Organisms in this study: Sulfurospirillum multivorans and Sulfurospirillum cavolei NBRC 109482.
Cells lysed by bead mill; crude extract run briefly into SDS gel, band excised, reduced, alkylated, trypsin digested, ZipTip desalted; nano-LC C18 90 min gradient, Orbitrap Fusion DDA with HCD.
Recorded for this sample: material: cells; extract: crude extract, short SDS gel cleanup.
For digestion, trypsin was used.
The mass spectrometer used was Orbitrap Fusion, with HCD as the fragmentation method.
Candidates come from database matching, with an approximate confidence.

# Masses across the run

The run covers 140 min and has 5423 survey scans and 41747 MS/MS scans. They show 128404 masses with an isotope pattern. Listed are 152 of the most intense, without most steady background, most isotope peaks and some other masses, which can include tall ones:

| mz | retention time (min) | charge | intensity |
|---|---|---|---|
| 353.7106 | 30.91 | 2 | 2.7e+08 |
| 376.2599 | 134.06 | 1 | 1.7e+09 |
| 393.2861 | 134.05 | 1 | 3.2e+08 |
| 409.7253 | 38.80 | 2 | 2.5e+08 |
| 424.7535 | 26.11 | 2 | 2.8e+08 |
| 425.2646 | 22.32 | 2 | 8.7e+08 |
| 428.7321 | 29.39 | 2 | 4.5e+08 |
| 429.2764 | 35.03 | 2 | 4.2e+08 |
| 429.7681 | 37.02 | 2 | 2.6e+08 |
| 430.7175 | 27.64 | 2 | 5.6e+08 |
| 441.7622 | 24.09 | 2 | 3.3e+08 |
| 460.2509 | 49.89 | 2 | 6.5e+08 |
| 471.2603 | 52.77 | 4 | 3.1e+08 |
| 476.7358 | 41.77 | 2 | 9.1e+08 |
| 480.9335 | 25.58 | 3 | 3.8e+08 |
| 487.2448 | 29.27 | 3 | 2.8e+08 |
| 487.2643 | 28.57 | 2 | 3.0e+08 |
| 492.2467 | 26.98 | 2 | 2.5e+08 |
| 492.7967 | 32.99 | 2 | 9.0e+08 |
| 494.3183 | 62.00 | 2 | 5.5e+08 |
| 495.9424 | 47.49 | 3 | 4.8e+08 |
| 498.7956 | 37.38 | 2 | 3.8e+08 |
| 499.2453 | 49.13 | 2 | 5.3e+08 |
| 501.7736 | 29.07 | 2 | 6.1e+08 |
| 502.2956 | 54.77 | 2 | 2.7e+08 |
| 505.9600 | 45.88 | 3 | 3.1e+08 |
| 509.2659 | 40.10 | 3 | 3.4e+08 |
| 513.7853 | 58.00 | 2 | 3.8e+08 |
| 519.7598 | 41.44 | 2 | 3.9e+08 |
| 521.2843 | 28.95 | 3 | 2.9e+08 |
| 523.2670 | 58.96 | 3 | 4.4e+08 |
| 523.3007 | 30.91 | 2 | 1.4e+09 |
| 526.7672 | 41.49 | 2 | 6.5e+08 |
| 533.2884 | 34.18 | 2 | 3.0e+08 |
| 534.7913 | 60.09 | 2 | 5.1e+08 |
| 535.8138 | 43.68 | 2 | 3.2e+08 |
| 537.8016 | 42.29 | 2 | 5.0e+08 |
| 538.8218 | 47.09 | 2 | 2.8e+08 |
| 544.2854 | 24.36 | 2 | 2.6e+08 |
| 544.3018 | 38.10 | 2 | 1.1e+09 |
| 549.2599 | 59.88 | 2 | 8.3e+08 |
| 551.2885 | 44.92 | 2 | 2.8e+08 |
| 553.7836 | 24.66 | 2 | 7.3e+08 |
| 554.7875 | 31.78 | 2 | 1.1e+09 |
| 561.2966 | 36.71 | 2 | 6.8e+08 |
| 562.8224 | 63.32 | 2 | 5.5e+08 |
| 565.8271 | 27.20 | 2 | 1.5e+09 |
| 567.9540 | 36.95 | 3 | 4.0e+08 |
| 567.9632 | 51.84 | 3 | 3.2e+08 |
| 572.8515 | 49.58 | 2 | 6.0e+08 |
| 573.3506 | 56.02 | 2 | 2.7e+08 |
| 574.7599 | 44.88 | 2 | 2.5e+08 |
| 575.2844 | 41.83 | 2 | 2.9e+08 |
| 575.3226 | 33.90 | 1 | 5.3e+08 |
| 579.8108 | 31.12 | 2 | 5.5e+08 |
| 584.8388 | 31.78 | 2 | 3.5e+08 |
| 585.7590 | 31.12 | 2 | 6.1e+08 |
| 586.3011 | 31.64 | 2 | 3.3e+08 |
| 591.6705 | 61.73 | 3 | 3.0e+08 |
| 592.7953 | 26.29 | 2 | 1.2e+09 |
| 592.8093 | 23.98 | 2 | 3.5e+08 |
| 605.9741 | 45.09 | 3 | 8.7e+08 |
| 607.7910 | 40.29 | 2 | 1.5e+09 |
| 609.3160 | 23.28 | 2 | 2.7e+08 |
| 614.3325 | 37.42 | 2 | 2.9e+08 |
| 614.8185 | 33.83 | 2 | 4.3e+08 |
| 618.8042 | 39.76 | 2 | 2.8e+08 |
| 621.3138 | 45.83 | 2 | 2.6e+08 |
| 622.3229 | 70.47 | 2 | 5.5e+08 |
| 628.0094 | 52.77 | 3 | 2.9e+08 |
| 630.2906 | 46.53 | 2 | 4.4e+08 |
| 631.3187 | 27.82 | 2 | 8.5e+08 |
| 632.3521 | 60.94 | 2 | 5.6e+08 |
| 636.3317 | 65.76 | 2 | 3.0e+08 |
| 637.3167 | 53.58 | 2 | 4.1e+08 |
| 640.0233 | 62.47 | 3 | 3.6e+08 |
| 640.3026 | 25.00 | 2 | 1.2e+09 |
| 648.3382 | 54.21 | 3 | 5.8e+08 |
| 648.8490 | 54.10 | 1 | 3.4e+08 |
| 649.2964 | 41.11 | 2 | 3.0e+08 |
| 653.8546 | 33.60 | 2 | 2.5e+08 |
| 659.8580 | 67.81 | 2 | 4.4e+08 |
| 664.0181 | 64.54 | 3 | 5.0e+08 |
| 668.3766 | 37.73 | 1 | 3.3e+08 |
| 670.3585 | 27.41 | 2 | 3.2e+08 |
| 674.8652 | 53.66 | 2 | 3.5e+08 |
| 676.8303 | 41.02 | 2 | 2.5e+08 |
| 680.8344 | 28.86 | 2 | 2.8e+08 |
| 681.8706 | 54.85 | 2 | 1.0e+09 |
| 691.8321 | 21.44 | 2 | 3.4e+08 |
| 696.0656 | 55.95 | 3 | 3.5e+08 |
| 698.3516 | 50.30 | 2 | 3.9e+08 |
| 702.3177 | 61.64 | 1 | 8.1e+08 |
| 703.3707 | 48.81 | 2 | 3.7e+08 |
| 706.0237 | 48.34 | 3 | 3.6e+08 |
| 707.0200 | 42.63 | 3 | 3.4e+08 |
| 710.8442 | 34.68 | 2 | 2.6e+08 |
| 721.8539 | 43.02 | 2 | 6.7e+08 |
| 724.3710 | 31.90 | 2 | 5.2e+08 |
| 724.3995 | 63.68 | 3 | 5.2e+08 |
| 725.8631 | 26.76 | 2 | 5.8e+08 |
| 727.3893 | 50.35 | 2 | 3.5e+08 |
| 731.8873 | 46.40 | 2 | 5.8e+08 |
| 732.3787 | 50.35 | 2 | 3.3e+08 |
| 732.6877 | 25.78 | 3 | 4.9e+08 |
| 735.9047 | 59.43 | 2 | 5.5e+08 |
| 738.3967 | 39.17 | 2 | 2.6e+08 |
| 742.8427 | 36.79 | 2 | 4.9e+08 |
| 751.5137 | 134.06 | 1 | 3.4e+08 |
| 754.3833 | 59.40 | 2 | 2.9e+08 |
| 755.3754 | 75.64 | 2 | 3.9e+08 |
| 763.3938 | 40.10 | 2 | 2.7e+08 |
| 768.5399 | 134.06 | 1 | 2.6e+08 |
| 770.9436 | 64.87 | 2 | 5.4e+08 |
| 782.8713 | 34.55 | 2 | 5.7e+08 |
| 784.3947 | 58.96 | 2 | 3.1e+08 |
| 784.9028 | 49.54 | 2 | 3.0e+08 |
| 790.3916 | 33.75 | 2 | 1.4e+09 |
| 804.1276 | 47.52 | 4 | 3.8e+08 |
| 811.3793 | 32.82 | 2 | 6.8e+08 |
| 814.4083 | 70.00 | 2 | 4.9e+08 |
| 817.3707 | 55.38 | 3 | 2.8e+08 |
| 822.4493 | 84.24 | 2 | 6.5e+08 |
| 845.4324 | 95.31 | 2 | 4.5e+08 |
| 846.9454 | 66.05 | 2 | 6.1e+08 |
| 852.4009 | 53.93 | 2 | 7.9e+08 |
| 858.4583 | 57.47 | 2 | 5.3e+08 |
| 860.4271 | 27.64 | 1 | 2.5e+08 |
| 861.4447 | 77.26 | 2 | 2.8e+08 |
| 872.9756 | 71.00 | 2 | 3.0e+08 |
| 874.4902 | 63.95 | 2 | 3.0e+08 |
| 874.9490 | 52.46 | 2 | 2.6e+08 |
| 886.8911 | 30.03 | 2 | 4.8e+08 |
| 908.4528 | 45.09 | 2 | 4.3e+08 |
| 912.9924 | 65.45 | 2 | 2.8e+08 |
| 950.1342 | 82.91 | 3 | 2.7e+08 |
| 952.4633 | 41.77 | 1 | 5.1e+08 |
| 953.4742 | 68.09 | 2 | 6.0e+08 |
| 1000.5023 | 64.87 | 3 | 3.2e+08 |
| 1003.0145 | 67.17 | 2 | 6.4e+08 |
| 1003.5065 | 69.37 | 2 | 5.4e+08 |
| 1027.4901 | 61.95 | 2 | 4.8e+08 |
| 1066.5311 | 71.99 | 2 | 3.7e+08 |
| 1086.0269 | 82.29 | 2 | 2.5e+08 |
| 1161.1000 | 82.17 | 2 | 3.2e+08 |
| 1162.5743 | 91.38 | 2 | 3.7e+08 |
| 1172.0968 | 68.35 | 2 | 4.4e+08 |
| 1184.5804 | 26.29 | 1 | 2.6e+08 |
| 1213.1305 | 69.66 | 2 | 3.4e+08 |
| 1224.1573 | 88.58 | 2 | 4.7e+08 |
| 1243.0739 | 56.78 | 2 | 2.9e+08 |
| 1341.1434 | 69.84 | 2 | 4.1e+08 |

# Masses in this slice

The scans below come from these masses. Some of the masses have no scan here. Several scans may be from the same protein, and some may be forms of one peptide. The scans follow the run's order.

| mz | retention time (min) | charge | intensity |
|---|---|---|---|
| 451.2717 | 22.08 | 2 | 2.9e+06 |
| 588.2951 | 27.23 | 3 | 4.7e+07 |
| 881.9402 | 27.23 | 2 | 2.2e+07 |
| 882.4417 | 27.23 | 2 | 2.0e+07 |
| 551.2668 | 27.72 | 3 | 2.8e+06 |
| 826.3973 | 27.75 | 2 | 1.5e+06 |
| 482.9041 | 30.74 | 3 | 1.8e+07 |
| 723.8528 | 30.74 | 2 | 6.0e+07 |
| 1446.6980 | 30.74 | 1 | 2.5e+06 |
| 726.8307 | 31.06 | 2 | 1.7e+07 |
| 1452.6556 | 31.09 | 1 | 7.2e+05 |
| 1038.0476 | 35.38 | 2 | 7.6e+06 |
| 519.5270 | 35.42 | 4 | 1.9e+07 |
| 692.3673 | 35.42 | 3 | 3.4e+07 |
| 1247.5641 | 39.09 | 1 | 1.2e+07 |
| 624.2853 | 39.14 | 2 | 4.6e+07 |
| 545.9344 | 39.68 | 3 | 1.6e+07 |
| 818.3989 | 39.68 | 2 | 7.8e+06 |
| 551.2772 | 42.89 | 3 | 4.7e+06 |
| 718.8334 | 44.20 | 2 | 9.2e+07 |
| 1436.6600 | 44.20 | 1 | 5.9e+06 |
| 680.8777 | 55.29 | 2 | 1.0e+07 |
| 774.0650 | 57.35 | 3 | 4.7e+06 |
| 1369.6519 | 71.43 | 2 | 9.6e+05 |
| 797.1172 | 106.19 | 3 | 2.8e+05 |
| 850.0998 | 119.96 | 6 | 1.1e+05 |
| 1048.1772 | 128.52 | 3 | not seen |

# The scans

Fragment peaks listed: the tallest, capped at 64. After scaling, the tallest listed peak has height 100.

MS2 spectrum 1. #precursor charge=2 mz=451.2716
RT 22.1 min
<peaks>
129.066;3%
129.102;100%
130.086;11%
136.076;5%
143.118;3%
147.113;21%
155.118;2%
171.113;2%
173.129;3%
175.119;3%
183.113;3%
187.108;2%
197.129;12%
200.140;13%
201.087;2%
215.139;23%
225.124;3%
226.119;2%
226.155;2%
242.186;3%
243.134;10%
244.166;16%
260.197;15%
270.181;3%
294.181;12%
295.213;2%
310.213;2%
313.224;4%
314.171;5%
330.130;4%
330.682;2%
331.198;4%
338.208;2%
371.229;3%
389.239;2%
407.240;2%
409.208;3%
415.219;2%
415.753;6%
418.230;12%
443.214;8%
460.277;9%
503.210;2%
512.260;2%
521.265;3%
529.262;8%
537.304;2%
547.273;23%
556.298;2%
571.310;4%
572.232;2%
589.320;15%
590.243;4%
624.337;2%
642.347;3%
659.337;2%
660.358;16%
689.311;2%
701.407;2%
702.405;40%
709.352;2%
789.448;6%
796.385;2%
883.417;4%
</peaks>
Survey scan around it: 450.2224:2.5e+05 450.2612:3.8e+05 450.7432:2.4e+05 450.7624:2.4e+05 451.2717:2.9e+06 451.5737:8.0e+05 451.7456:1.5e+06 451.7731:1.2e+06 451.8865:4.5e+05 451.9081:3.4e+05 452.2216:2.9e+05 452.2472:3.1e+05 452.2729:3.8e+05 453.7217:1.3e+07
Best match: AKIEAELK
How sure: near certain
From: Chaperone protein DnaK (dnaK, A0AA86AMD5)
Annotation: [(129.102, "y1-H2O"), (130.086, "y1-NH3"), (147.113, "y1"), (183.113, "b2-NH3"), (200.140, "b2"), (242.186, "y2-H2O"), (260.197, "y2"), (295.213, "b3-H2O"), (313.224, "b3"), (314.171, "IEA internal"), (330.130, "EAE internal"), (371.229, "y3-H2O"), (389.239, "y3"), (407.240, "y7-NH3++"), (415.753, "y7++"), (443.214, "IEAE internal"), (460.277, "y4"), (571.310, "y5-H2O"), (589.320, "y5"), (624.337, "b6-H2O"), (642.347, "b6"), (702.405, "y6")]

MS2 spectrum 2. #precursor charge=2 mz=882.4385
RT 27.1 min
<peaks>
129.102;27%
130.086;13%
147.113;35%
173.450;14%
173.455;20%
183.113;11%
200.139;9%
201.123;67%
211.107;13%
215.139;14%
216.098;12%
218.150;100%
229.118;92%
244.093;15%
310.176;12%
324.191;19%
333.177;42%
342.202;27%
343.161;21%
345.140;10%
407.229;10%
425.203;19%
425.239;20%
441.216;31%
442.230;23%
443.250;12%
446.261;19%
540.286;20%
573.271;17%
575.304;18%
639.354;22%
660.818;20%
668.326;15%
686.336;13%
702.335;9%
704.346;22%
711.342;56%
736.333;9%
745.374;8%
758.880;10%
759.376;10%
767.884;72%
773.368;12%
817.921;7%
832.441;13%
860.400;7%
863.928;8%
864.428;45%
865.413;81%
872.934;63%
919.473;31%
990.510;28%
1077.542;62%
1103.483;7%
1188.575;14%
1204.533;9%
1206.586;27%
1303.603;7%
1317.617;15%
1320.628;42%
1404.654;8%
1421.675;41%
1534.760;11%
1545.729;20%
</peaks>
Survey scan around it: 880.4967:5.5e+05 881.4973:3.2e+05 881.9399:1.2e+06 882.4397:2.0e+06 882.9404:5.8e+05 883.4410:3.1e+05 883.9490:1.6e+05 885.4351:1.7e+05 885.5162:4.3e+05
Best match: EVLTNESASKEEIDAK selected as M+1
How sure: near certain
From: Chaperone protein DnaK (dnaK, A0AA86AMD5)
Annotation: [(129.102, "y1-H2O"), (130.086, "y1-NH3"), (147.113, "y1"), (200.139, "y2-H2O"), (201.123, "a2"), (211.107, "b2-H2O"), (215.139, "LT internal"), (216.098, "TN internal"), (218.150, "y2"), (229.118, "b2"), (244.093, "NE internal"), (324.191, "b3-H2O"), (333.177, "y3"), (342.202, "b3"), (345.140, "TNE internal"), (425.239, "b4-H2O"), (443.250, "b4"), (446.261, "y4"), (575.304, "y5"), (660.818, "y12++"), (668.326, "b6-H2O"), (686.336, "b6"), (702.335, "y13-H2O++"), (704.346, "y6"), (711.342, "y13++"), (745.374, "a7"), (758.880, "y14-H2O++"), (759.376, "y14-NH3++"), (767.884, "y14++"), (773.368, "b7"), (832.441, "y7"), (872.934, "prec-H2O++"), (919.473, "y8"), (990.510, "y9"), (1077.542, "y10"), (1188.575, "b11"), (1206.586, "y11"), (1303.603, "y12-NH3"), (1317.617, "b12"), (1320.628, "y12"), (1404.654, "y13-NH3"), (1421.675, "y13"), (1534.760, "y14"), (1545.729, "b14")]

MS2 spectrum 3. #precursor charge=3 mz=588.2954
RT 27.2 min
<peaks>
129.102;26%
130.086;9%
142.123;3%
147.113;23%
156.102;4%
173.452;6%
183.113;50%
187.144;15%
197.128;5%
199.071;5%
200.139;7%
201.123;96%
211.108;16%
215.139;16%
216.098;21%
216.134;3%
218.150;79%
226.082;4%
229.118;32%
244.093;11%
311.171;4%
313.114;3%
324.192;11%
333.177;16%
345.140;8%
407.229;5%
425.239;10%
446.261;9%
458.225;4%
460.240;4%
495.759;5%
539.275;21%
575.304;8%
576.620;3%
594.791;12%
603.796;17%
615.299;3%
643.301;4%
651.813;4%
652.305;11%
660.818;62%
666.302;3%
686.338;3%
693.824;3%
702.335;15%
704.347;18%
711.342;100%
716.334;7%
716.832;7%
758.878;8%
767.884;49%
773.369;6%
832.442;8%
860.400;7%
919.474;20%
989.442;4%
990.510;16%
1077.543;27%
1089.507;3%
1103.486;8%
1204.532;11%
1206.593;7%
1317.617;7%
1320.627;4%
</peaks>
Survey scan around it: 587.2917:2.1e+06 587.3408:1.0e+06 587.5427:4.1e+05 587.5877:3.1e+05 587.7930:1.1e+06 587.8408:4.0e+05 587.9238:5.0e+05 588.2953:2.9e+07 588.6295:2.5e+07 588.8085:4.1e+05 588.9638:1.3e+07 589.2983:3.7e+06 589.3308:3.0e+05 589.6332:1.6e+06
Best match: EVLTNESASKEEIDAK
How sure: near certain
From: Chaperone protein DnaK (dnaK, A0AA86AMD5)
Annotation: [(129.102, "y1-H2O"), (130.086, "y1-NH3"), (147.113, "y1"), (187.144, "LT-CO internal"), (197.128, "LT-H2O internal"), (200.139, "y2-H2O"), (201.123, "a2"), (211.108, "b2-H2O"), (215.139, "LT internal"), (216.098, "TN internal"), (216.134, "SK internal"), (218.150, "y2"), (226.082, "NE-H2O internal"), (229.118, "b2"), (244.093, "NE internal"), (324.192, "b3-H2O"), (333.177, "y3"), (345.140, "TNE internal"), (425.239, "b4-H2O"), (446.261, "y4"), (458.225, "LTNE internal"), (460.240, "y8++"), (495.759, "y9++"), (539.275, "y10++"), (575.304, "y5"), (594.791, "b11++"), (603.796, "y11++"), (651.813, "y12-H2O++"), (652.305, "y12-NH3++"), (660.818, "y12++"), (686.338, "b6"), (702.335, "y13-H2O++"), (704.347, "y6"), (711.342, "y13++"), (758.878, "y14-H2O++"), (767.884, "y14++"), (773.369, "b7"), (832.442, "y7"), (919.474, "y8"), (990.510, "y9"), (1077.543, "y10"), (1206.593, "y11"), (1317.617, "b12"), (1320.627, "y12")]

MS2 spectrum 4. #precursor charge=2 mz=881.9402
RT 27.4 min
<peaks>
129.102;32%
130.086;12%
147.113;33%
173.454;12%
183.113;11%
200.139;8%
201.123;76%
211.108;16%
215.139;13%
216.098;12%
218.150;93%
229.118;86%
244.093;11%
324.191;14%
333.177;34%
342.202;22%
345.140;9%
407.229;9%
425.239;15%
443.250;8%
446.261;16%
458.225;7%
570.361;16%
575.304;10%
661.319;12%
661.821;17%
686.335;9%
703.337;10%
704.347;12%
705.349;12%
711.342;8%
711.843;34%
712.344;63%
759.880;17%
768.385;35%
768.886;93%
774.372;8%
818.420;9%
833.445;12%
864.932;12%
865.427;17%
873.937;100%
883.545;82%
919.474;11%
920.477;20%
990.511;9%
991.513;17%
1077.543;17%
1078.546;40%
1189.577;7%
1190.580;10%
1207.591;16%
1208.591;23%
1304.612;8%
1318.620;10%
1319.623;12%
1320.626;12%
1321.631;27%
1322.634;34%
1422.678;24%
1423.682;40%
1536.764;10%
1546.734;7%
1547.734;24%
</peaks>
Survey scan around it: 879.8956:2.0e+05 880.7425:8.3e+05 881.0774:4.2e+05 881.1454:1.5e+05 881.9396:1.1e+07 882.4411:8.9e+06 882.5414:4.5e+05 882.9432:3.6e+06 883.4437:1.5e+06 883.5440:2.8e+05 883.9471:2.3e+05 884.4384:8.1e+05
Same neutral mass as scan 3, at another charge and at about the same time. Shared peaks include that scan's y4, y5, y6, y8, y9, y10, y12 and y13++.
Best match: EVLTNESASKEEIDAK
How sure: near certain
From: Chaperone protein DnaK (dnaK, A0AA86AMD5)
Annotation: [(129.102, "y1-H2O"), (130.086, "y1-NH3"), (147.113, "y1"), (200.139, "y2-H2O"), (201.123, "a2"), (211.108, "b2-H2O"), (218.150, "y2"), (229.118, "b2"), (324.191, "b3-H2O"), (333.177, "y3"), (342.202, "b3"), (345.140, "TNE internal"), (425.239, "b4-H2O"), (443.250, "b4"), (446.261, "y4"), (458.225, "LTNE internal"), (575.304, "y5"), (686.335, "b6"), (704.347, "y6"), (711.342, "y13++"), (919.474, "y8"), (990.511, "y9"), (1077.543, "y10"), (1320.626, "y12")]

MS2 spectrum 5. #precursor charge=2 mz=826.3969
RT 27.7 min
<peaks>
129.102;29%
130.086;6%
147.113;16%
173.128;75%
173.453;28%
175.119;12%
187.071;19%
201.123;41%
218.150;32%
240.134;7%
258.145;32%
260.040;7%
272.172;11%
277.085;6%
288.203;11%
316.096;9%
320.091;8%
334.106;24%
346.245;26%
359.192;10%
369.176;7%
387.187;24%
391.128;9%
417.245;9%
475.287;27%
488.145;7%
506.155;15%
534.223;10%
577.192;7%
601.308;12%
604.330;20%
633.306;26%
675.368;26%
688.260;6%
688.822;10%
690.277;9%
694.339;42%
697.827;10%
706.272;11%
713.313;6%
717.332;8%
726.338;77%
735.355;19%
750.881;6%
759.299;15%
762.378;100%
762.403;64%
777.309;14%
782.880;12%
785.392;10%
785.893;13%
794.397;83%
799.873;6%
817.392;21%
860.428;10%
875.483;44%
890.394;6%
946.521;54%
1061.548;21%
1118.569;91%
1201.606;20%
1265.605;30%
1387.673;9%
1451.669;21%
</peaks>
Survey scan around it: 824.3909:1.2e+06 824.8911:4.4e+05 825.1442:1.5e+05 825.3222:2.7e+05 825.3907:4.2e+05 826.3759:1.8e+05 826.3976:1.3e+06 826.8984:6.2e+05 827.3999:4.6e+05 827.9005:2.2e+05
Best match: SLGEM(ox)GDAISAEEKAK
How sure: near certain
From: Chaperone protein DnaK (dnaK, A0AA86AMD5)
Annotation: [(129.102, "y1-H2O"), (130.086, "y1-NH3"), (147.113, "y1"), (173.128, "a2"), (187.071, "GE internal"), (201.123, "b2"), (218.150, "y2"), (240.134, "b3-H2O"), (258.145, "b3"), (277.085, "EM(ox) internal"), (316.096, "GEM(ox)-H2O internal"), (320.091, "M(ox)GD internal"), (334.106, "GEM(ox) internal"), (346.245, "y3"), (359.192, "a4"), (369.176, "b4-H2O"), (387.187, "b4"), (391.128, "GEM(ox)G internal"), (475.287, "y4"), (534.223, "b5"), (601.308, "y12-CH4SO++"), (604.330, "y5"), (633.306, "y12++"), (675.368, "y6"), (688.260, "b7-H2O"), (688.822, "y13-H2O++"), (694.339, "y14-CH4SO++"), (697.827, "y13++"), (706.272, "b7"), (713.313, "b8-CH4SO"), (717.332, "y14-H2O++"), (726.338, "y14++"), (750.881, "y15-CH4SO++"), (759.299, "b8-H2O"), (762.403, "y7"), (777.309, "b8"), (782.880, "y15++"), (794.397, "prec-CH4SO++"), (817.392, "prec-H2O++"), (875.483, "y8"), (890.394, "b9"), (946.521, "y9"), (1061.548, "y10"), (1118.569, "y11"), (1201.606, "y12-CH4SO"), (1265.605, "y12"), (1387.673, "y14-CH4SO"), (1451.669, "y14")]

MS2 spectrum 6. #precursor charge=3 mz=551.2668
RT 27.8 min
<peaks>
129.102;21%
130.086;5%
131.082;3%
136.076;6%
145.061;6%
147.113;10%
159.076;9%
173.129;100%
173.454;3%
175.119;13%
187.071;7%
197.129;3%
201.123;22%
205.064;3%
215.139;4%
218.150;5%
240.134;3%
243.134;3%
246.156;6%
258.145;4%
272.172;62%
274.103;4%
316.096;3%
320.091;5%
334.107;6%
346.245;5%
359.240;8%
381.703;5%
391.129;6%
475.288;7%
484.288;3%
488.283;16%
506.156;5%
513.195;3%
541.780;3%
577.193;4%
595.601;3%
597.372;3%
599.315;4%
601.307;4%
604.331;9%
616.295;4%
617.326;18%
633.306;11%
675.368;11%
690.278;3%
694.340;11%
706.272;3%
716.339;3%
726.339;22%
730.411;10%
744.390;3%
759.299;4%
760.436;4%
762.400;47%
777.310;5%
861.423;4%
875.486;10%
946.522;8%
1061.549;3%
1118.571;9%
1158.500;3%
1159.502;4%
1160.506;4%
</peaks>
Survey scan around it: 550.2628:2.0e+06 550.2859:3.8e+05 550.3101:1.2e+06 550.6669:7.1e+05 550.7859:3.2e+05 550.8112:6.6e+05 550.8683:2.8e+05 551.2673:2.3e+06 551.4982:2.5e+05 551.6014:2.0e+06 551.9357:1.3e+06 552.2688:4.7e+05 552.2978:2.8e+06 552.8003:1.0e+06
Same neutral mass as scan 5, in a different charge state and at about the same time. The peaks in common include that scan's y6, y7, y8, y9, y10, y11, y12++ and y14++.
Best match: SLGEM(ox)GDAISAEEKAK
How sure: near certain
From: Chaperone protein DnaK (dnaK, A0AA86AMD5)
Annotation: [(129.102, "y1-H2O"), (130.086, "y1-NH3"), (131.082, "SA-CO internal"), (147.113, "y1"), (159.076, "SA internal"), (173.129, "a2"), (187.071, "GE internal"), (201.123, "b2"), (205.064, "M(ox)G internal"), (218.150, "y2"), (240.134, "b3-H2O"), (258.145, "b3"), (316.096, "GEM(ox)-H2O internal"), (320.091, "M(ox)GD internal"), (334.107, "GEM(ox) internal"), (346.245, "y3"), (381.703, "y7++"), (391.129, "GEM(ox)G internal"), (475.288, "y4"), (601.307, "y12-CH4SO++"), (604.331, "y5"), (633.306, "y12++"), (675.368, "y6"), (694.340, "y14-CH4SO++"), (706.272, "b7"), (726.339, "y14++"), (744.390, "y7-H2O"), (759.299, "b8-H2O"), (762.400, "y7"), (777.310, "b8"), (875.486, "y8"), (946.522, "y9"), (1061.549, "y10"), (1118.571, "y11"), (1159.502, "b12-H2O"), (1160.506, "b12-H2O M+1")]

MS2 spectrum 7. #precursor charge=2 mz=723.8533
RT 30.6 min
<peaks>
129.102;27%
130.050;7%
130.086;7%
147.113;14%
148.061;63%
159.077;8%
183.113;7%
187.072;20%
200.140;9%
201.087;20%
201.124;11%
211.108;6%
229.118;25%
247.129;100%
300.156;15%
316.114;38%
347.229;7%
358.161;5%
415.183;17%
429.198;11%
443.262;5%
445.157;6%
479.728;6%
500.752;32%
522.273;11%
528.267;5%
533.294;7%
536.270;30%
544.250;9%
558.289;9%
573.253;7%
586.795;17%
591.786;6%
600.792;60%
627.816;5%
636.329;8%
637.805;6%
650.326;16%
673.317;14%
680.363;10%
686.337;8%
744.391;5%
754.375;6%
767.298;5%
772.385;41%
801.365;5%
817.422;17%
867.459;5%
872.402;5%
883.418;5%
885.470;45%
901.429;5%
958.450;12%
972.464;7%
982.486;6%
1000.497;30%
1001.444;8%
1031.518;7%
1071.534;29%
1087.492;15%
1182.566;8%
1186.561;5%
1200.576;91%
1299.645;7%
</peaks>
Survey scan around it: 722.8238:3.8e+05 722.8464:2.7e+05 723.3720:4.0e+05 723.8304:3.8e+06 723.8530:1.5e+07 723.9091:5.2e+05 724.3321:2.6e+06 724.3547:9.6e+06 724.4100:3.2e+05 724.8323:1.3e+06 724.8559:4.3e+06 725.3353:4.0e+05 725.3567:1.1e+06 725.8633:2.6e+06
Best match: AKKDDDVIDAEVE
How sure: near certain
From: Chaperone protein DnaK (dnaK, A0AA86AMD5)
Annotation: [(130.050, "y1-H2O"), (148.061, "y1"), (159.077, "DA-CO internal"), (183.113, "b2-NH3"), (187.072, "DA internal"), (200.140, "b2"), (201.087, "AE internal"), (229.118, "y2-H2O"), (247.129, "y2"), (300.156, "IDA internal"), (316.114, "DAE internal"), (358.161, "y3-H2O"), (415.183, "DAEV internal"), (429.198, "y4-H2O"), (443.262, "b4"), (445.157, "DDDV internal"), (500.752, "b9++"), (536.270, "b10++"), (558.289, "b5"), (591.786, "b11-H2O++"), (600.792, "b11++"), (650.326, "b12++"), (673.317, "b6"), (744.391, "a7"), (754.375, "b7-H2O"), (772.385, "b7"), (867.459, "b8-H2O"), (885.470, "b8"), (982.486, "b9-H2O"), (1000.497, "b9"), (1071.534, "b10"), (1182.566, "b11-H2O"), (1200.576, "b11"), (1299.645, "b12")]
Probable second peptide in the scan: GDNEDVHFADTVK, 2+, precursor 723.83. Ions: y1 147.113, y3 347.229, y5 533.294, y6 680.363, b7 767.298, y7 817.422, y9 1031.518

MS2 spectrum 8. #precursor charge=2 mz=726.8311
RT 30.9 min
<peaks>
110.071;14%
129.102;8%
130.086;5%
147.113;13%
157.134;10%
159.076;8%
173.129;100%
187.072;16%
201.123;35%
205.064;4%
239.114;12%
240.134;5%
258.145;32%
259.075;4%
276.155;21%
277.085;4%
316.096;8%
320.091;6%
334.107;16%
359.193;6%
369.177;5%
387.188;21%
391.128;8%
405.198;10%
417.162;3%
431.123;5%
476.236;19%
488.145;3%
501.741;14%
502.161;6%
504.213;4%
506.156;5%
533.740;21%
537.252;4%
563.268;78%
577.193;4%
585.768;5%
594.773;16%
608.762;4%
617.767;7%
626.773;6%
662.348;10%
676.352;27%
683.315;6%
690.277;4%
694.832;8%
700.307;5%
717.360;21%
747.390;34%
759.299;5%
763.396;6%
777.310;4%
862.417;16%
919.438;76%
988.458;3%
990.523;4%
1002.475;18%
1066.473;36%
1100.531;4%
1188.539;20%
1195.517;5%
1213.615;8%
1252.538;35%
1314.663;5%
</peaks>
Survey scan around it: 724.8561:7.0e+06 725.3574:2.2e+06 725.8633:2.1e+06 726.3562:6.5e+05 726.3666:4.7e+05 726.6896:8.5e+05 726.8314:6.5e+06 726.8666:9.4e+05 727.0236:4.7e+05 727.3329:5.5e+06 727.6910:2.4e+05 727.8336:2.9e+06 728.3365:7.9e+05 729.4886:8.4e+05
Compared with scan 6, the neutral mass is about 199.13 Da lighter. Shared peaks include that scan's b2, b3, b8 and y1. Shifted by that mass: that scan's y4 to 276.155 (y2 here), y5 to 405.198 (y3 here), y6 to 476.236 (y4 here), y7 to 563.268 (y5 here), y8 to 676.352 (y6 here).
Best match: SLGEM(ox)GDAISAEEK
How sure: near certain
From: Chaperone protein DnaK (dnaK, A0AA86AMD5)
Annotation: [(129.102, "y1-H2O"), (130.086, "y1-NH3"), (147.113, "y1"), (159.076, "SA internal"), (173.129, "a2"), (187.072, "GE internal"), (201.123, "b2"), (205.064, "M(ox)G internal"), (240.134, "b3-H2O"), (258.145, "b3"), (259.075, "EM(ox)-H2O internal"), (276.155, "y2"), (277.085, "EM(ox) internal"), (316.096, "GEM(ox)-H2O internal"), (320.091, "M(ox)GD internal"), (334.107, "GEM(ox) internal"), (359.193, "a4"), (369.177, "b4-H2O"), (387.188, "b4"), (391.128, "GEM(ox)G internal"), (405.198, "y3"), (417.162, "SAEE internal"), (476.236, "y4"), (501.741, "y10-CH4SO++"), (533.740, "y10++"), (563.268, "y5"), (594.773, "y12-CH4SO++"), (617.767, "y12-H2O++"), (626.773, "y12++"), (676.352, "y6"), (683.315, "y13++"), (694.832, "prec-CH4SO++"), (747.390, "y7"), (759.299, "b8-H2O"), (777.310, "b8"), (862.417, "y8"), (919.438, "y9"), (1002.475, "y10-CH4SO"), (1066.473, "y10"), (1188.539, "y12-CH4SO"), (1195.517, "y11"), (1252.538, "y12")]

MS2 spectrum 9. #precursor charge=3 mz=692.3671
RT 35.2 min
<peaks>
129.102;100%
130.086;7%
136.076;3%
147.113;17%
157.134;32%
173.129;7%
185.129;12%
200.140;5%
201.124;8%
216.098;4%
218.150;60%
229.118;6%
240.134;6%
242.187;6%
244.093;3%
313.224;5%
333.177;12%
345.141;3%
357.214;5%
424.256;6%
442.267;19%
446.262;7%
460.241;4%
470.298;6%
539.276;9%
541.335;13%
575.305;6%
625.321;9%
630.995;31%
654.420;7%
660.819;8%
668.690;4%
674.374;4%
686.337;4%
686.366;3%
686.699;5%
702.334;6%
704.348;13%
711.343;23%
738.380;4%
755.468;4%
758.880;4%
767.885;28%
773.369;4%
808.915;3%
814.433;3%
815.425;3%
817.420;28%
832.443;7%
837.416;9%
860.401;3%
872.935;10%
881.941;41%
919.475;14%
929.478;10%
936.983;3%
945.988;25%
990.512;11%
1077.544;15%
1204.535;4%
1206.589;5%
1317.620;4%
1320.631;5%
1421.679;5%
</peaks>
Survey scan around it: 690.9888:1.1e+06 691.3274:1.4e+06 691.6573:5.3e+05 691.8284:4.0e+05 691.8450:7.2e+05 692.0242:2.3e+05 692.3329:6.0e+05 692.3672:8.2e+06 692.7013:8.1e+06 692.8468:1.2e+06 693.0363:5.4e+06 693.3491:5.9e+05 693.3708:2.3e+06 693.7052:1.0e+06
Compared with scan 4, the neutral mass is about 312.21 Da heavier. The peaks in common include scan 4's y4, y5, y6, y8, y9, y10, y12 and y13++. Shifted by that mass: that scan's b2 to 541.335 (b5 here), b3 to 654.420 (b6 here), b4 to 755.468 (b7 here).
Best match: ALKEVLTNESASKEEIDAK
How sure: near certain
From: Chaperone protein DnaK (dnaK, A0AA86AMD5)
Annotation: [(129.102, "y1-H2O"), (130.086, "y1-NH3"), (147.113, "y1"), (157.134, "a2"), (185.129, "b2"), (200.140, "y2-H2O"), (201.124, "y2-NH3"), (216.098, "TN internal"), (218.150, "y2"), (229.118, "EV internal"), (242.187, "LK internal"), (244.093, "NE internal"), (313.224, "b3"), (333.177, "y3"), (345.141, "TNE internal"), (357.214, "KEV internal"), (424.256, "b4-H2O"), (442.267, "b4"), (446.262, "y4"), (460.241, "y8++"), (470.298, "LKEV internal"), (539.276, "y10++"), (541.335, "b5"), (575.305, "y5"), (630.995, "y17+++"), (654.420, "b6"), (660.819, "y12++"), (668.690, "y18+++"), (686.337, "y6-H2O"), (686.699, "prec-NH3+++"), (702.334, "y13-H2O++"), (704.348, "y6"), (711.343, "y13++"), (755.468, "b7"), (758.880, "y14-H2O++"), (767.885, "y14++"), (814.433, "y7-H2O"), (815.425, "b15++"), (817.420, "y15++"), (832.443, "y7"), (872.935, "y16-H2O++"), (881.941, "y16++"), (919.475, "y8"), (929.478, "b17++"), (936.983, "y17-H2O++"), (945.988, "y17++"), (990.512, "y9"), (1077.544, "y10"), (1206.589, "y11"), (1320.631, "y12"), (1421.679, "y13")]

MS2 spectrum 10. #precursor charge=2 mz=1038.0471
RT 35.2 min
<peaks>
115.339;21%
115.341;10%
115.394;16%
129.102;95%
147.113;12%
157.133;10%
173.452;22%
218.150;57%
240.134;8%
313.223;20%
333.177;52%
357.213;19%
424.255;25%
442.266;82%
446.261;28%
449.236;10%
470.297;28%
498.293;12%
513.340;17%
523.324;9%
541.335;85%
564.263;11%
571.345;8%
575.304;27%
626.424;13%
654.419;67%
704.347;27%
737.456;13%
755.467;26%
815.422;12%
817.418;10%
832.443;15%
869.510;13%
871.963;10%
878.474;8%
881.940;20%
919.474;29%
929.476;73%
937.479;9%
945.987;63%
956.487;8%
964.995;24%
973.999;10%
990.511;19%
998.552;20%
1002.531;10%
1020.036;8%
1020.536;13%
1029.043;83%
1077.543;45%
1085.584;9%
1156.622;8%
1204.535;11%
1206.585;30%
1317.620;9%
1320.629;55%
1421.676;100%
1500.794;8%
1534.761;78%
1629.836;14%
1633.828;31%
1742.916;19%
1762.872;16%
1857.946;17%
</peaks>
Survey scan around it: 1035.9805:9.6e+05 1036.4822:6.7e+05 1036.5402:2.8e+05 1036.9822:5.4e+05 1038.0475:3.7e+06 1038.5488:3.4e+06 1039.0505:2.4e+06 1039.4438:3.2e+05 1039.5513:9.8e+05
The same neutral mass as scan 9, in a different charge state and at about the same time. Recurring here: that scan's y9, y10, y11, y12, y13, y15++, y16++ and y17++.
Best match: ALKEVLTNESASKEEIDAK
How sure: near certain
From: Chaperone protein DnaK (dnaK, A0AA86AMD5)
Annotation: [(129.102, "y1-H2O"), (147.113, "y1"), (157.133, "a2"), (218.150, "y2"), (313.223, "b3"), (333.177, "y3"), (357.213, "KEV internal"), (424.255, "b4-H2O"), (442.266, "b4"), (446.261, "y4"), (470.297, "LKEV internal"), (513.340, "a5"), (523.324, "b5-H2O"), (541.335, "b5"), (575.304, "y5"), (626.424, "a6"), (654.419, "b6"), (704.347, "y6"), (737.456, "b7-H2O"), (755.467, "b7"), (815.422, "b15++"), (817.418, "y15++"), (832.443, "y7"), (869.510, "b8"), (871.963, "b16++"), (881.940, "y16++"), (919.474, "y8"), (929.476, "b17++"), (937.479, "y17-NH3++"), (945.987, "y17++"), (956.487, "b18-NH3++"), (964.995, "b18++"), (990.511, "y9"), (998.552, "b9"), (1002.531, "y18++"), (1029.043, "prec-H2O++"), (1077.543, "y10"), (1085.584, "b10"), (1156.622, "b11"), (1206.585, "y11"), (1320.629, "y12"), (1421.676, "y13"), (1500.794, "b14"), (1534.761, "y14"), (1629.836, "b15"), (1633.828, "y15"), (1742.916, "b16"), (1762.872, "y16"), (1857.946, "b17")]

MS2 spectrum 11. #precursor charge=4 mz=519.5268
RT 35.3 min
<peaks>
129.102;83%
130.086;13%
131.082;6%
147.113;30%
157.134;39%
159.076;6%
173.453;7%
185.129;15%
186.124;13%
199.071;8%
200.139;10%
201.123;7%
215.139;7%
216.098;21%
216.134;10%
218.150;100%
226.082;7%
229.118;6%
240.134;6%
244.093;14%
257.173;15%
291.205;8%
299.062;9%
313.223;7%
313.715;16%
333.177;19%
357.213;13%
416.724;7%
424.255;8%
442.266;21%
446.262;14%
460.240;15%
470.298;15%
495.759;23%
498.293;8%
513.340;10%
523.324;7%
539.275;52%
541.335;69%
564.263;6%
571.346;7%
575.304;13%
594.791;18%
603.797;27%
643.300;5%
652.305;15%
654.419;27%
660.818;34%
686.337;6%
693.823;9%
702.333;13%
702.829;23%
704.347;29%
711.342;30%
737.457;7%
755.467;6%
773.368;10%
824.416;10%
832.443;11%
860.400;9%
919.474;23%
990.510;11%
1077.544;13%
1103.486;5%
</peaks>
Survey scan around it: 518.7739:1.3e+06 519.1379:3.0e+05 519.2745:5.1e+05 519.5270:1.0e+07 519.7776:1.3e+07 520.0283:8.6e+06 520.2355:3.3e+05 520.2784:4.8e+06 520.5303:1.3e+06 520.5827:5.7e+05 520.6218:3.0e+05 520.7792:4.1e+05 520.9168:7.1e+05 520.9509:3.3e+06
Same neutral mass as scan 9, in a different charge state and at about the same time. Recurring here: that scan's y7, y8, y8++, y9, y10, y10++, y12++ and y13++.
Best match: ALKEVLTNESASKEEIDAK
How sure: near certain
From: Chaperone protein DnaK (dnaK, A0AA86AMD5)
Annotation: [(129.102, "y1-H2O"), (130.086, "y1-NH3"), (131.082, "SA-CO internal"), (147.113, "y1"), (157.134, "a2"), (159.076, "SA internal"), (185.129, "b2"), (200.139, "y2-H2O"), (201.123, "y2-NH3"), (215.139, "LT internal"), (216.098, "TN internal"), (216.134, "SK internal"), (218.150, "y2"), (226.082, "NE-H2O internal"), (229.118, "EV internal"), (244.093, "NE internal"), (313.223, "b3"), (333.177, "y3"), (357.213, "KEV internal"), (416.724, "y7++"), (424.255, "b4-H2O"), (442.266, "b4"), (446.262, "y4"), (460.240, "y8++"), (470.298, "LKEV internal"), (495.759, "y9++"), (513.340, "a5"), (523.324, "b5-H2O"), (539.275, "y10++"), (541.335, "b5"), (575.304, "y5"), (594.791, "y11-H2O++"), (603.797, "y11++"), (652.305, "y12-NH3++"), (654.419, "b6"), (660.818, "y12++"), (686.337, "y6-H2O"), (702.333, "y13-H2O++"), (702.829, "y13-NH3++"), (704.347, "y6"), (711.342, "y13++"), (737.457, "b7-H2O"), (755.467, "b7"), (832.443, "y7"), (919.474, "y8"), (990.510, "y9"), (1077.544, "y10")]

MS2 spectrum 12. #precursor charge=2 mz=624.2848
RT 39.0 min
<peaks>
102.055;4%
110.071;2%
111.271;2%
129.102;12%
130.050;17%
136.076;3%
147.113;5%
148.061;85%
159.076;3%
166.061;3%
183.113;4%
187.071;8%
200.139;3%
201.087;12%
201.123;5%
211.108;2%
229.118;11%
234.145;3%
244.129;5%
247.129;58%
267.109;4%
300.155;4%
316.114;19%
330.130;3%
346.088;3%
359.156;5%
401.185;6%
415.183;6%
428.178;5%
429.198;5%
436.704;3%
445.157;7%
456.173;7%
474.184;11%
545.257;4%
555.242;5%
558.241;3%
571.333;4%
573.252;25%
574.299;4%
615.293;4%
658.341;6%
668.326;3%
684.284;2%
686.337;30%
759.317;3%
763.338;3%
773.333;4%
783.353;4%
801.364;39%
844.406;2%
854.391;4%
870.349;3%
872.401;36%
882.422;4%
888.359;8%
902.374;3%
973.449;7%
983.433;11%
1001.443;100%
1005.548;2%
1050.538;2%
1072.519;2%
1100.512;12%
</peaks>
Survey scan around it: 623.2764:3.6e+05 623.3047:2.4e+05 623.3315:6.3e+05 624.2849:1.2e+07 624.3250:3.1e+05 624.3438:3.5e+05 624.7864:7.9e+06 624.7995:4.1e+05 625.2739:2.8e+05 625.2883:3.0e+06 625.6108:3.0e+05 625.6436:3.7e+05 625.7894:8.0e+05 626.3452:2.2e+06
Compared with scan 7, the neutral mass is about 199.14 Da lighter. Shared peaks include that scan's y1 and y2. Moved by the same mass: scan 7's b4 to 244.129 (b2 here), b5 to 359.156 (b3 here), b6 to 474.184 (b4 here), b7 to 573.252 (b5 here), b8 to 686.337 (b6 here).
Best match: KDDDVIDAEVE
How sure: near certain
From: Chaperone protein DnaK (dnaK, A0AA86AMD5)
Annotation: [(102.055, "immonium E"), (130.050, "y1-H2O"), (148.061, "y1"), (159.076, "DA-CO internal"), (187.071, "DA internal"), (201.087, "AE internal"), (229.118, "y2-H2O"), (244.129, "b2"), (247.129, "y2"), (300.155, "IDA internal"), (316.114, "DAE internal"), (330.130, "DDV internal"), (346.088, "DDD internal"), (359.156, "b3"), (401.185, "b7++"), (415.183, "DAEV internal"), (429.198, "y4-H2O"), (436.704, "b8++"), (445.157, "DDDV internal"), (456.173, "b4-H2O"), (474.184, "b4"), (545.257, "a5"), (555.242, "b5-H2O"), (573.252, "b5"), (658.341, "a6"), (668.326, "b6-H2O"), (686.337, "b6"), (783.353, "b7-H2O"), (801.364, "b7"), (844.406, "a8"), (854.391, "b8-H2O"), (872.401, "b8"), (973.449, "a9"), (983.433, "b9-H2O"), (1001.443, "b9"), (1072.519, "a10"), (1100.512, "b10")]

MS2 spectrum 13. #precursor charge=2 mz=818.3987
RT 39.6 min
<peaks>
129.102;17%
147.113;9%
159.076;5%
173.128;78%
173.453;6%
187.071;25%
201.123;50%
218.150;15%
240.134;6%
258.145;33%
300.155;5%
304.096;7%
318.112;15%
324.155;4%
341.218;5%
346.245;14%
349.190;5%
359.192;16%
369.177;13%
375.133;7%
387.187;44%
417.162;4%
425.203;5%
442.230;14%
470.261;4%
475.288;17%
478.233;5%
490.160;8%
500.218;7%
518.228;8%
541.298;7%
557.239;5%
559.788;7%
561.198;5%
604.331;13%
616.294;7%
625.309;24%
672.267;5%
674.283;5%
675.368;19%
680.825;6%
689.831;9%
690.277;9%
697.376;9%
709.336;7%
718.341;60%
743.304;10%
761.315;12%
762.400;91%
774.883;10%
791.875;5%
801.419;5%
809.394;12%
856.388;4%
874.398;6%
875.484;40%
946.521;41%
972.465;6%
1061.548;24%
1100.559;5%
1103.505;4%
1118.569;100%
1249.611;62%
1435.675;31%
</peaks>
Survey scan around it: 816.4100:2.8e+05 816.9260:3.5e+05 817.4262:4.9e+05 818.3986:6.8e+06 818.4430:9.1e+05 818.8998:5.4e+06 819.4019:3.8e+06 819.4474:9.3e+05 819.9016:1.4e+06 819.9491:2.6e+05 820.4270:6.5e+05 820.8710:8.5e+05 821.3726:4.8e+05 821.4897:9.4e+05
Against scan 6, this peptide measures about 16.00 Da lighter. Recurring here: scan 6's y4, y5, y6, y7, y8, y9, y10 and y11. Shifted by that mass, divided by the ion's charge: scan 6's b7 to 690.277, b8 to 761.315, y12++ to 625.309, y14++ to 718.341.
Best match: SLGEMGDAISAEEKAK
How sure: near certain
From: Chaperone protein DnaK (dnaK, A0AA86AMD5)
Annotation: [(129.102, "y1-H2O"), (147.113, "y1"), (159.076, "SA internal"), (173.128, "a2"), (187.071, "GE internal"), (201.123, "b2"), (218.150, "y2"), (240.134, "b3-H2O"), (258.145, "b3"), (300.155, "LGE internal"), (304.096, "MGD internal"), (318.112, "GEM internal"), (346.245, "y3"), (359.192, "a4"), (369.177, "b4-H2O"), (375.133, "GEMG internal"), (387.187, "b4"), (417.162, "SAEE internal"), (475.288, "y4"), (500.218, "b5-H2O"), (518.228, "b5"), (557.239, "b6-H2O"), (559.788, "y11++"), (604.331, "y5"), (625.309, "y12++"), (672.267, "b7-H2O"), (675.368, "y6"), (680.825, "y13-H2O++"), (689.831, "y13++"), (690.277, "b7"), (709.336, "y14-H2O++"), (718.341, "y14++"), (743.304, "b8-H2O"), (761.315, "b8"), (762.400, "y7"), (774.883, "y15++"), (809.394, "prec-H2O++"), (856.388, "b9-H2O"), (874.398, "b9"), (875.484, "y8"), (946.521, "y9"), (1061.548, "y10"), (1100.559, "y11-H2O"), (1118.569, "y11"), (1249.611, "y12"), (1435.675, "y14")]

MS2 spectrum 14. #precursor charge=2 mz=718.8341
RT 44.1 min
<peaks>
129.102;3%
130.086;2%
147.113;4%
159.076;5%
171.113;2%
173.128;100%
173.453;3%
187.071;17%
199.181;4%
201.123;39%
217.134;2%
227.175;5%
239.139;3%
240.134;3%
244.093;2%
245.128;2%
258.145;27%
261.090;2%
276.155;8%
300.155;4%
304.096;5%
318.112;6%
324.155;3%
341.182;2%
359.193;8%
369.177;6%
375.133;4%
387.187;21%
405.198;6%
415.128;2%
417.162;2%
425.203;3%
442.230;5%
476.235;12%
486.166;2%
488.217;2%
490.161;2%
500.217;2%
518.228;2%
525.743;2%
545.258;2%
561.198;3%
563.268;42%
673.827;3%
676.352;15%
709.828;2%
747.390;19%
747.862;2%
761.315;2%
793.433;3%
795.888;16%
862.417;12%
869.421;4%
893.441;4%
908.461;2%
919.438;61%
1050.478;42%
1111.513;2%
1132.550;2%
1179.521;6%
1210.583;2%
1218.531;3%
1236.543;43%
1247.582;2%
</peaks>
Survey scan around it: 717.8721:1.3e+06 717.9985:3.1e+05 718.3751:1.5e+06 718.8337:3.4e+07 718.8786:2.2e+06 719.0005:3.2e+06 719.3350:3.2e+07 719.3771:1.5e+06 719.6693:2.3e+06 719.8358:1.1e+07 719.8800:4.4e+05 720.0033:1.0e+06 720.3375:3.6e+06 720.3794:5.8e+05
Against scan 8, this peptide measures about 15.99 Da lighter. Shared peaks include scan 8's y2, y3, y4, y5, y6, y7, y8 and y9. Moved by the same mass, divided by the ion's charge: scan 8's b8 to 761.315, y10 to 1050.478, y10++ to 525.743, y11 to 1179.521, y12 to 1236.543.
Best match: SLGEMGDAISAEEK
How sure: near certain
From: Chaperone protein DnaK (dnaK, A0AA86AMD5)
Annotation: [(129.102, "y1-H2O"), (130.086, "y1-NH3"), (147.113, "y1"), (159.076, "SA internal"), (171.113, "LG internal"), (173.128, "a2"), (187.071, "GE internal"), (201.123, "b2"), (240.134, "b3-H2O"), (244.093, "GDA internal"), (258.145, "b3"), (261.090, "EM internal"), (276.155, "y2"), (300.155, "LGE internal"), (304.096, "MGD internal"), (318.112, "GEM internal"), (359.193, "a4"), (369.177, "b4-H2O"), (375.133, "GEMG internal"), (387.187, "b4"), (405.198, "y3"), (417.162, "SAEE internal"), (476.235, "y4"), (500.217, "b5-H2O"), (518.228, "b5"), (525.743, "y10++"), (545.258, "y5-H2O"), (563.268, "y5"), (676.352, "y6"), (709.828, "prec-H2O++"), (747.390, "y7"), (761.315, "b8"), (862.417, "y8"), (919.438, "y9"), (1050.478, "y10"), (1179.521, "y11"), (1218.531, "y12-H2O"), (1236.543, "y12")]

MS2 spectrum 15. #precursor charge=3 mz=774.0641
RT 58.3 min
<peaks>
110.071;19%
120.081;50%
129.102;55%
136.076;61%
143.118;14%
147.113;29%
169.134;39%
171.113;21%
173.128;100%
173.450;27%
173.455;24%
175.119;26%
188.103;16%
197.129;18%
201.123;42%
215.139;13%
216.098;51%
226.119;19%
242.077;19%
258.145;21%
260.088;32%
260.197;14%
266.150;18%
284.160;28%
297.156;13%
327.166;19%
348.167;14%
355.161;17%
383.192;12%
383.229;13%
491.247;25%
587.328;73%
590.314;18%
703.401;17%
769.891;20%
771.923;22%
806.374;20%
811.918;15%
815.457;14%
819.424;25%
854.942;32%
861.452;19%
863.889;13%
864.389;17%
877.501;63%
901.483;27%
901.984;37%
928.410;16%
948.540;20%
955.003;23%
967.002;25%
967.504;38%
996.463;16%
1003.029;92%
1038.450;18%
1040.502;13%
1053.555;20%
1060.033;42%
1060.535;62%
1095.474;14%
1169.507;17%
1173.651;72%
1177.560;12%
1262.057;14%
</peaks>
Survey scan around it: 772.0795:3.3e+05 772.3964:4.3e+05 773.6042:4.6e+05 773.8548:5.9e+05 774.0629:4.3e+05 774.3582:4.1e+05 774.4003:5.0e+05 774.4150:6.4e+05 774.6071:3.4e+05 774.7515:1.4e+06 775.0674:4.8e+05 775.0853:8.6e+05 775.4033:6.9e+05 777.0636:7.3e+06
Best match: SLGEMGDAISAEEKAKIEAELK selected as M+1
How sure: very likely
From: Chaperone protein DnaK (dnaK, A0AA86AMD5)
Annotation: [(129.102, "y1-H2O"), (147.113, "y1"), (173.128, "a2"), (201.123, "b2"), (258.145, "b3"), (260.197, "y2"), (815.457, "y15++"), (901.483, "y17++"), (901.984, "y17++ M+1"), (967.002, "y18++"), (967.504, "y18++ M+1"), (1060.033, "y20++"), (1060.535, "y20++ M+1")]

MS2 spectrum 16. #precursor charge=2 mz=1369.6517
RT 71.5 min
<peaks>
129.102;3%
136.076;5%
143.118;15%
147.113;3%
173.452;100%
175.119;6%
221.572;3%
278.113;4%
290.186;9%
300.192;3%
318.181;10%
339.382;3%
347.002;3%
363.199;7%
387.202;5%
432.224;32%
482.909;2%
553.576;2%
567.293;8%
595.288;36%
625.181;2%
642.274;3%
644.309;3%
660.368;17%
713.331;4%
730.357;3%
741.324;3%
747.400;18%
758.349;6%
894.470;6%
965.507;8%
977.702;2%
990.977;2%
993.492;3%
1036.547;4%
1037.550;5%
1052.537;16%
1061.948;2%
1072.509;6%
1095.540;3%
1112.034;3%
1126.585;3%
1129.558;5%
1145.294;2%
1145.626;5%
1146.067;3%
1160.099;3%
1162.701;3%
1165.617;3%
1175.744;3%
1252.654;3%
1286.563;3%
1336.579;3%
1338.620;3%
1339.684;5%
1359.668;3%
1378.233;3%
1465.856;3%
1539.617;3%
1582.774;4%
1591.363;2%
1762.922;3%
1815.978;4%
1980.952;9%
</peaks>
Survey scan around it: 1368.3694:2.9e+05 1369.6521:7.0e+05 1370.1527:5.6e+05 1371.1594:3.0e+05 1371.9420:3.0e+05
Best match: no confident match

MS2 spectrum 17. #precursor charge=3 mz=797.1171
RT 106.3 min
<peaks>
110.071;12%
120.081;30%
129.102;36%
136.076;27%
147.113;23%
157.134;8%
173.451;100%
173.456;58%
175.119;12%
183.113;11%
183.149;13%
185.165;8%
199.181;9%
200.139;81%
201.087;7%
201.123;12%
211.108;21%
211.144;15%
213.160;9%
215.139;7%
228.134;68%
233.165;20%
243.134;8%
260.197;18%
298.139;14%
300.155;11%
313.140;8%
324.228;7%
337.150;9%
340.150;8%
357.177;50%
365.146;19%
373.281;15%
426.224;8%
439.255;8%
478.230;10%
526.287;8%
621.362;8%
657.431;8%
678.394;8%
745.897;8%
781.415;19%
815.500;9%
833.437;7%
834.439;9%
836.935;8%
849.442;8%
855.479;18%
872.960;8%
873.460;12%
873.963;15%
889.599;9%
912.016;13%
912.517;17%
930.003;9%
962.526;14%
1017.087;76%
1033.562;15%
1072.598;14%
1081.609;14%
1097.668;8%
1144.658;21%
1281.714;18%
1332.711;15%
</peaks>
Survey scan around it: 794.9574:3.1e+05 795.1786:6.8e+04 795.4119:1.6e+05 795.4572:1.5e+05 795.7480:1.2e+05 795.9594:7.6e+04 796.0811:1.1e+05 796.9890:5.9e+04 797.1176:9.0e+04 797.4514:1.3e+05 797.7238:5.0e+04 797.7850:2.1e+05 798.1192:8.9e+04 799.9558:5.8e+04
Best match: NLEPLIDSIIHTIDSANAVLIK
How sure: near certain
From: CRISPR-associated helicase Cas3 (SMUL_1144, A0AA86AKE8)
Annotation: [(110.071, "immonium H"), (129.102, "y1-H2O"), (147.113, "y1"), (183.113, "SI-H2O internal"), (183.149, "PL-CO internal"), (185.165, "VL-CO internal"), (200.139, "a2"), (201.123, "SI internal"), (211.108, "b2-NH3"), (211.144, "PL internal"), (213.160, "VL internal"), (215.139, "TI internal"), (228.134, "b2"), (243.134, "LE internal"), (260.197, "y2"), (324.228, "PLI internal"), (340.150, "b3-NH3"), (357.177, "b3"), (373.281, "y3"), (439.255, "PLID internal"), (526.287, "PLIDS internal"), (657.431, "y6"), (678.394, "y19+++"), (815.500, "y8"), (855.479, "y16++"), (912.016, "y17++"), (912.517, "y9-H2O"), (1017.087, "y19++"), (1072.598, "y20-H2O++"), (1081.609, "y20++"), (1144.658, "y11"), (1281.714, "y12")]

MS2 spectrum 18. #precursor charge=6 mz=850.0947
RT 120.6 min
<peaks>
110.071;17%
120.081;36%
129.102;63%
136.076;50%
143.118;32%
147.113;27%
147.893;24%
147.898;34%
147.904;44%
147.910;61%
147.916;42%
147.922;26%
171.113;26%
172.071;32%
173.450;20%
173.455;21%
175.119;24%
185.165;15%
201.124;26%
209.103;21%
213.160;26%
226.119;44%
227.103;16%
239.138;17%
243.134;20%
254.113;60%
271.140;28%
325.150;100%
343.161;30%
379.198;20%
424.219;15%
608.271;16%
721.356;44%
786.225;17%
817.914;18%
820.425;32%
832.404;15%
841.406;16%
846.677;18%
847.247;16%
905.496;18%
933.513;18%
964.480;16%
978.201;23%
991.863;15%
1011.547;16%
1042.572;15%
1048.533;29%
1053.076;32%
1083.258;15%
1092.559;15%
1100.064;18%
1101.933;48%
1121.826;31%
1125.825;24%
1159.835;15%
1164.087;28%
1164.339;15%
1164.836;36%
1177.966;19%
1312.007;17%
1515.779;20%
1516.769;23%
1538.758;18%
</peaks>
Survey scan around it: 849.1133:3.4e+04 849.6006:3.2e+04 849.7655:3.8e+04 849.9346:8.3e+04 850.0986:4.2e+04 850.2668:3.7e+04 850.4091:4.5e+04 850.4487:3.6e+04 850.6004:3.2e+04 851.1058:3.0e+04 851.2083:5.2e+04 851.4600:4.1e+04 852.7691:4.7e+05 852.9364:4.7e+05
Best match: not identified

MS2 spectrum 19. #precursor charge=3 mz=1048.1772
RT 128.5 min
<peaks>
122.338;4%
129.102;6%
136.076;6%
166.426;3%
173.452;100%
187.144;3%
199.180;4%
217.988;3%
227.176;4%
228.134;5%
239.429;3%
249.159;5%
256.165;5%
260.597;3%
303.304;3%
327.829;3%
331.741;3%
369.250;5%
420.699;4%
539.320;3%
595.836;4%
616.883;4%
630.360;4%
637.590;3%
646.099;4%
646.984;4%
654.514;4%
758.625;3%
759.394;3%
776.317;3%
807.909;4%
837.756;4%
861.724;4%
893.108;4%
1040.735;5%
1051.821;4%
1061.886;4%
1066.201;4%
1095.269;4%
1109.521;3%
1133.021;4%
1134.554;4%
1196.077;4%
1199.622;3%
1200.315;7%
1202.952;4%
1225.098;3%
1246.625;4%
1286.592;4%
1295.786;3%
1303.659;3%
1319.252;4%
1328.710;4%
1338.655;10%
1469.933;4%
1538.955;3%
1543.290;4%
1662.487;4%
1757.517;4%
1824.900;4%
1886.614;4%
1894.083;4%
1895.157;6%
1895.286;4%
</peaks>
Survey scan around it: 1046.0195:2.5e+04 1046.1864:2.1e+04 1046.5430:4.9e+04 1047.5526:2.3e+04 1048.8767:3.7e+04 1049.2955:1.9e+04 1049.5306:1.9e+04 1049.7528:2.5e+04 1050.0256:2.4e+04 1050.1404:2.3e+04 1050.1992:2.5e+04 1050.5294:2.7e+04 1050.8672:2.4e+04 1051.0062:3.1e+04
Best match: not identified

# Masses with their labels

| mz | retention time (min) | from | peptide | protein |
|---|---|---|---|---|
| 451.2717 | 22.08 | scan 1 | AKIEAELK | dnaK |
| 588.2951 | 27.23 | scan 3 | EVLTNESASKEEIDAK | dnaK |
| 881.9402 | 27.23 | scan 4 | EVLTNESASKEEIDAK | dnaK |
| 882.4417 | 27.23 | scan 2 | EVLTNESASKEEIDAK selected as M+1 | dnaK |
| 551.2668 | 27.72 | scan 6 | SLGEM(ox)GDAISAEEKAK | dnaK |
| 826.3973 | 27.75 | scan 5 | SLGEM(ox)GDAISAEEKAK | dnaK |
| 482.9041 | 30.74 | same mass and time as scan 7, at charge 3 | AKKDDDVIDAEVE | dnaK |
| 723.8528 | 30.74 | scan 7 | AKKDDDVIDAEVE | dnaK |
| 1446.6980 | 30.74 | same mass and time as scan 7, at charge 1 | AKKDDDVIDAEVE | dnaK |
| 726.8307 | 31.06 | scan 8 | SLGEM(ox)GDAISAEEK | dnaK |
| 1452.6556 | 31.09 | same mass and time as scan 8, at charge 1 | SLGEM(ox)GDAISAEEK | dnaK |
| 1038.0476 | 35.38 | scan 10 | ALKEVLTNESASKEEIDAK | dnaK |
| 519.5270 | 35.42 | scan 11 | ALKEVLTNESASKEEIDAK | dnaK |
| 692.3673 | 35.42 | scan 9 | ALKEVLTNESASKEEIDAK | dnaK |
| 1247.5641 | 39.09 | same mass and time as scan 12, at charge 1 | KDDDVIDAEVE | dnaK |
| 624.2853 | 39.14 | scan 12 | KDDDVIDAEVE | dnaK |
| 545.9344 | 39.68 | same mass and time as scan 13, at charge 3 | SLGEMGDAISAEEKAK | dnaK |
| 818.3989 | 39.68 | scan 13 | SLGEMGDAISAEEKAK | dnaK |
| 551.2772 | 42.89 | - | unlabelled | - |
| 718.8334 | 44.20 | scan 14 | SLGEMGDAISAEEK | dnaK |
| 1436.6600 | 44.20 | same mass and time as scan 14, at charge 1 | SLGEMGDAISAEEK | dnaK |
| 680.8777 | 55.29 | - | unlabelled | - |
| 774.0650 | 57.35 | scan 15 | SLGEMGDAISAEEKAKIEAELK selected as M+1 | dnaK |
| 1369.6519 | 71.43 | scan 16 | unlabelled | - |
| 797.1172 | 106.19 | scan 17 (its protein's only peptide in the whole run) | NLEPLIDSIIHTIDSANAVLIK | CRISPR-associated helicase Cas3 (A0AA86AKE8) (rests on one peptide) |
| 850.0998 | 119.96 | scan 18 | unlabelled | - |
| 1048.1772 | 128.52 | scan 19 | unlabelled | - |

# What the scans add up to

- Scans 1, 2, 3, 4, 5, 6, 7, 8, 9, 10, 11, 12, 13, 14 and 15: 8 peptides of Chaperone protein DnaK (dnaK, A0AA86AMD5). These scans cover residues 543-583 and 616-628 of its 628 residues.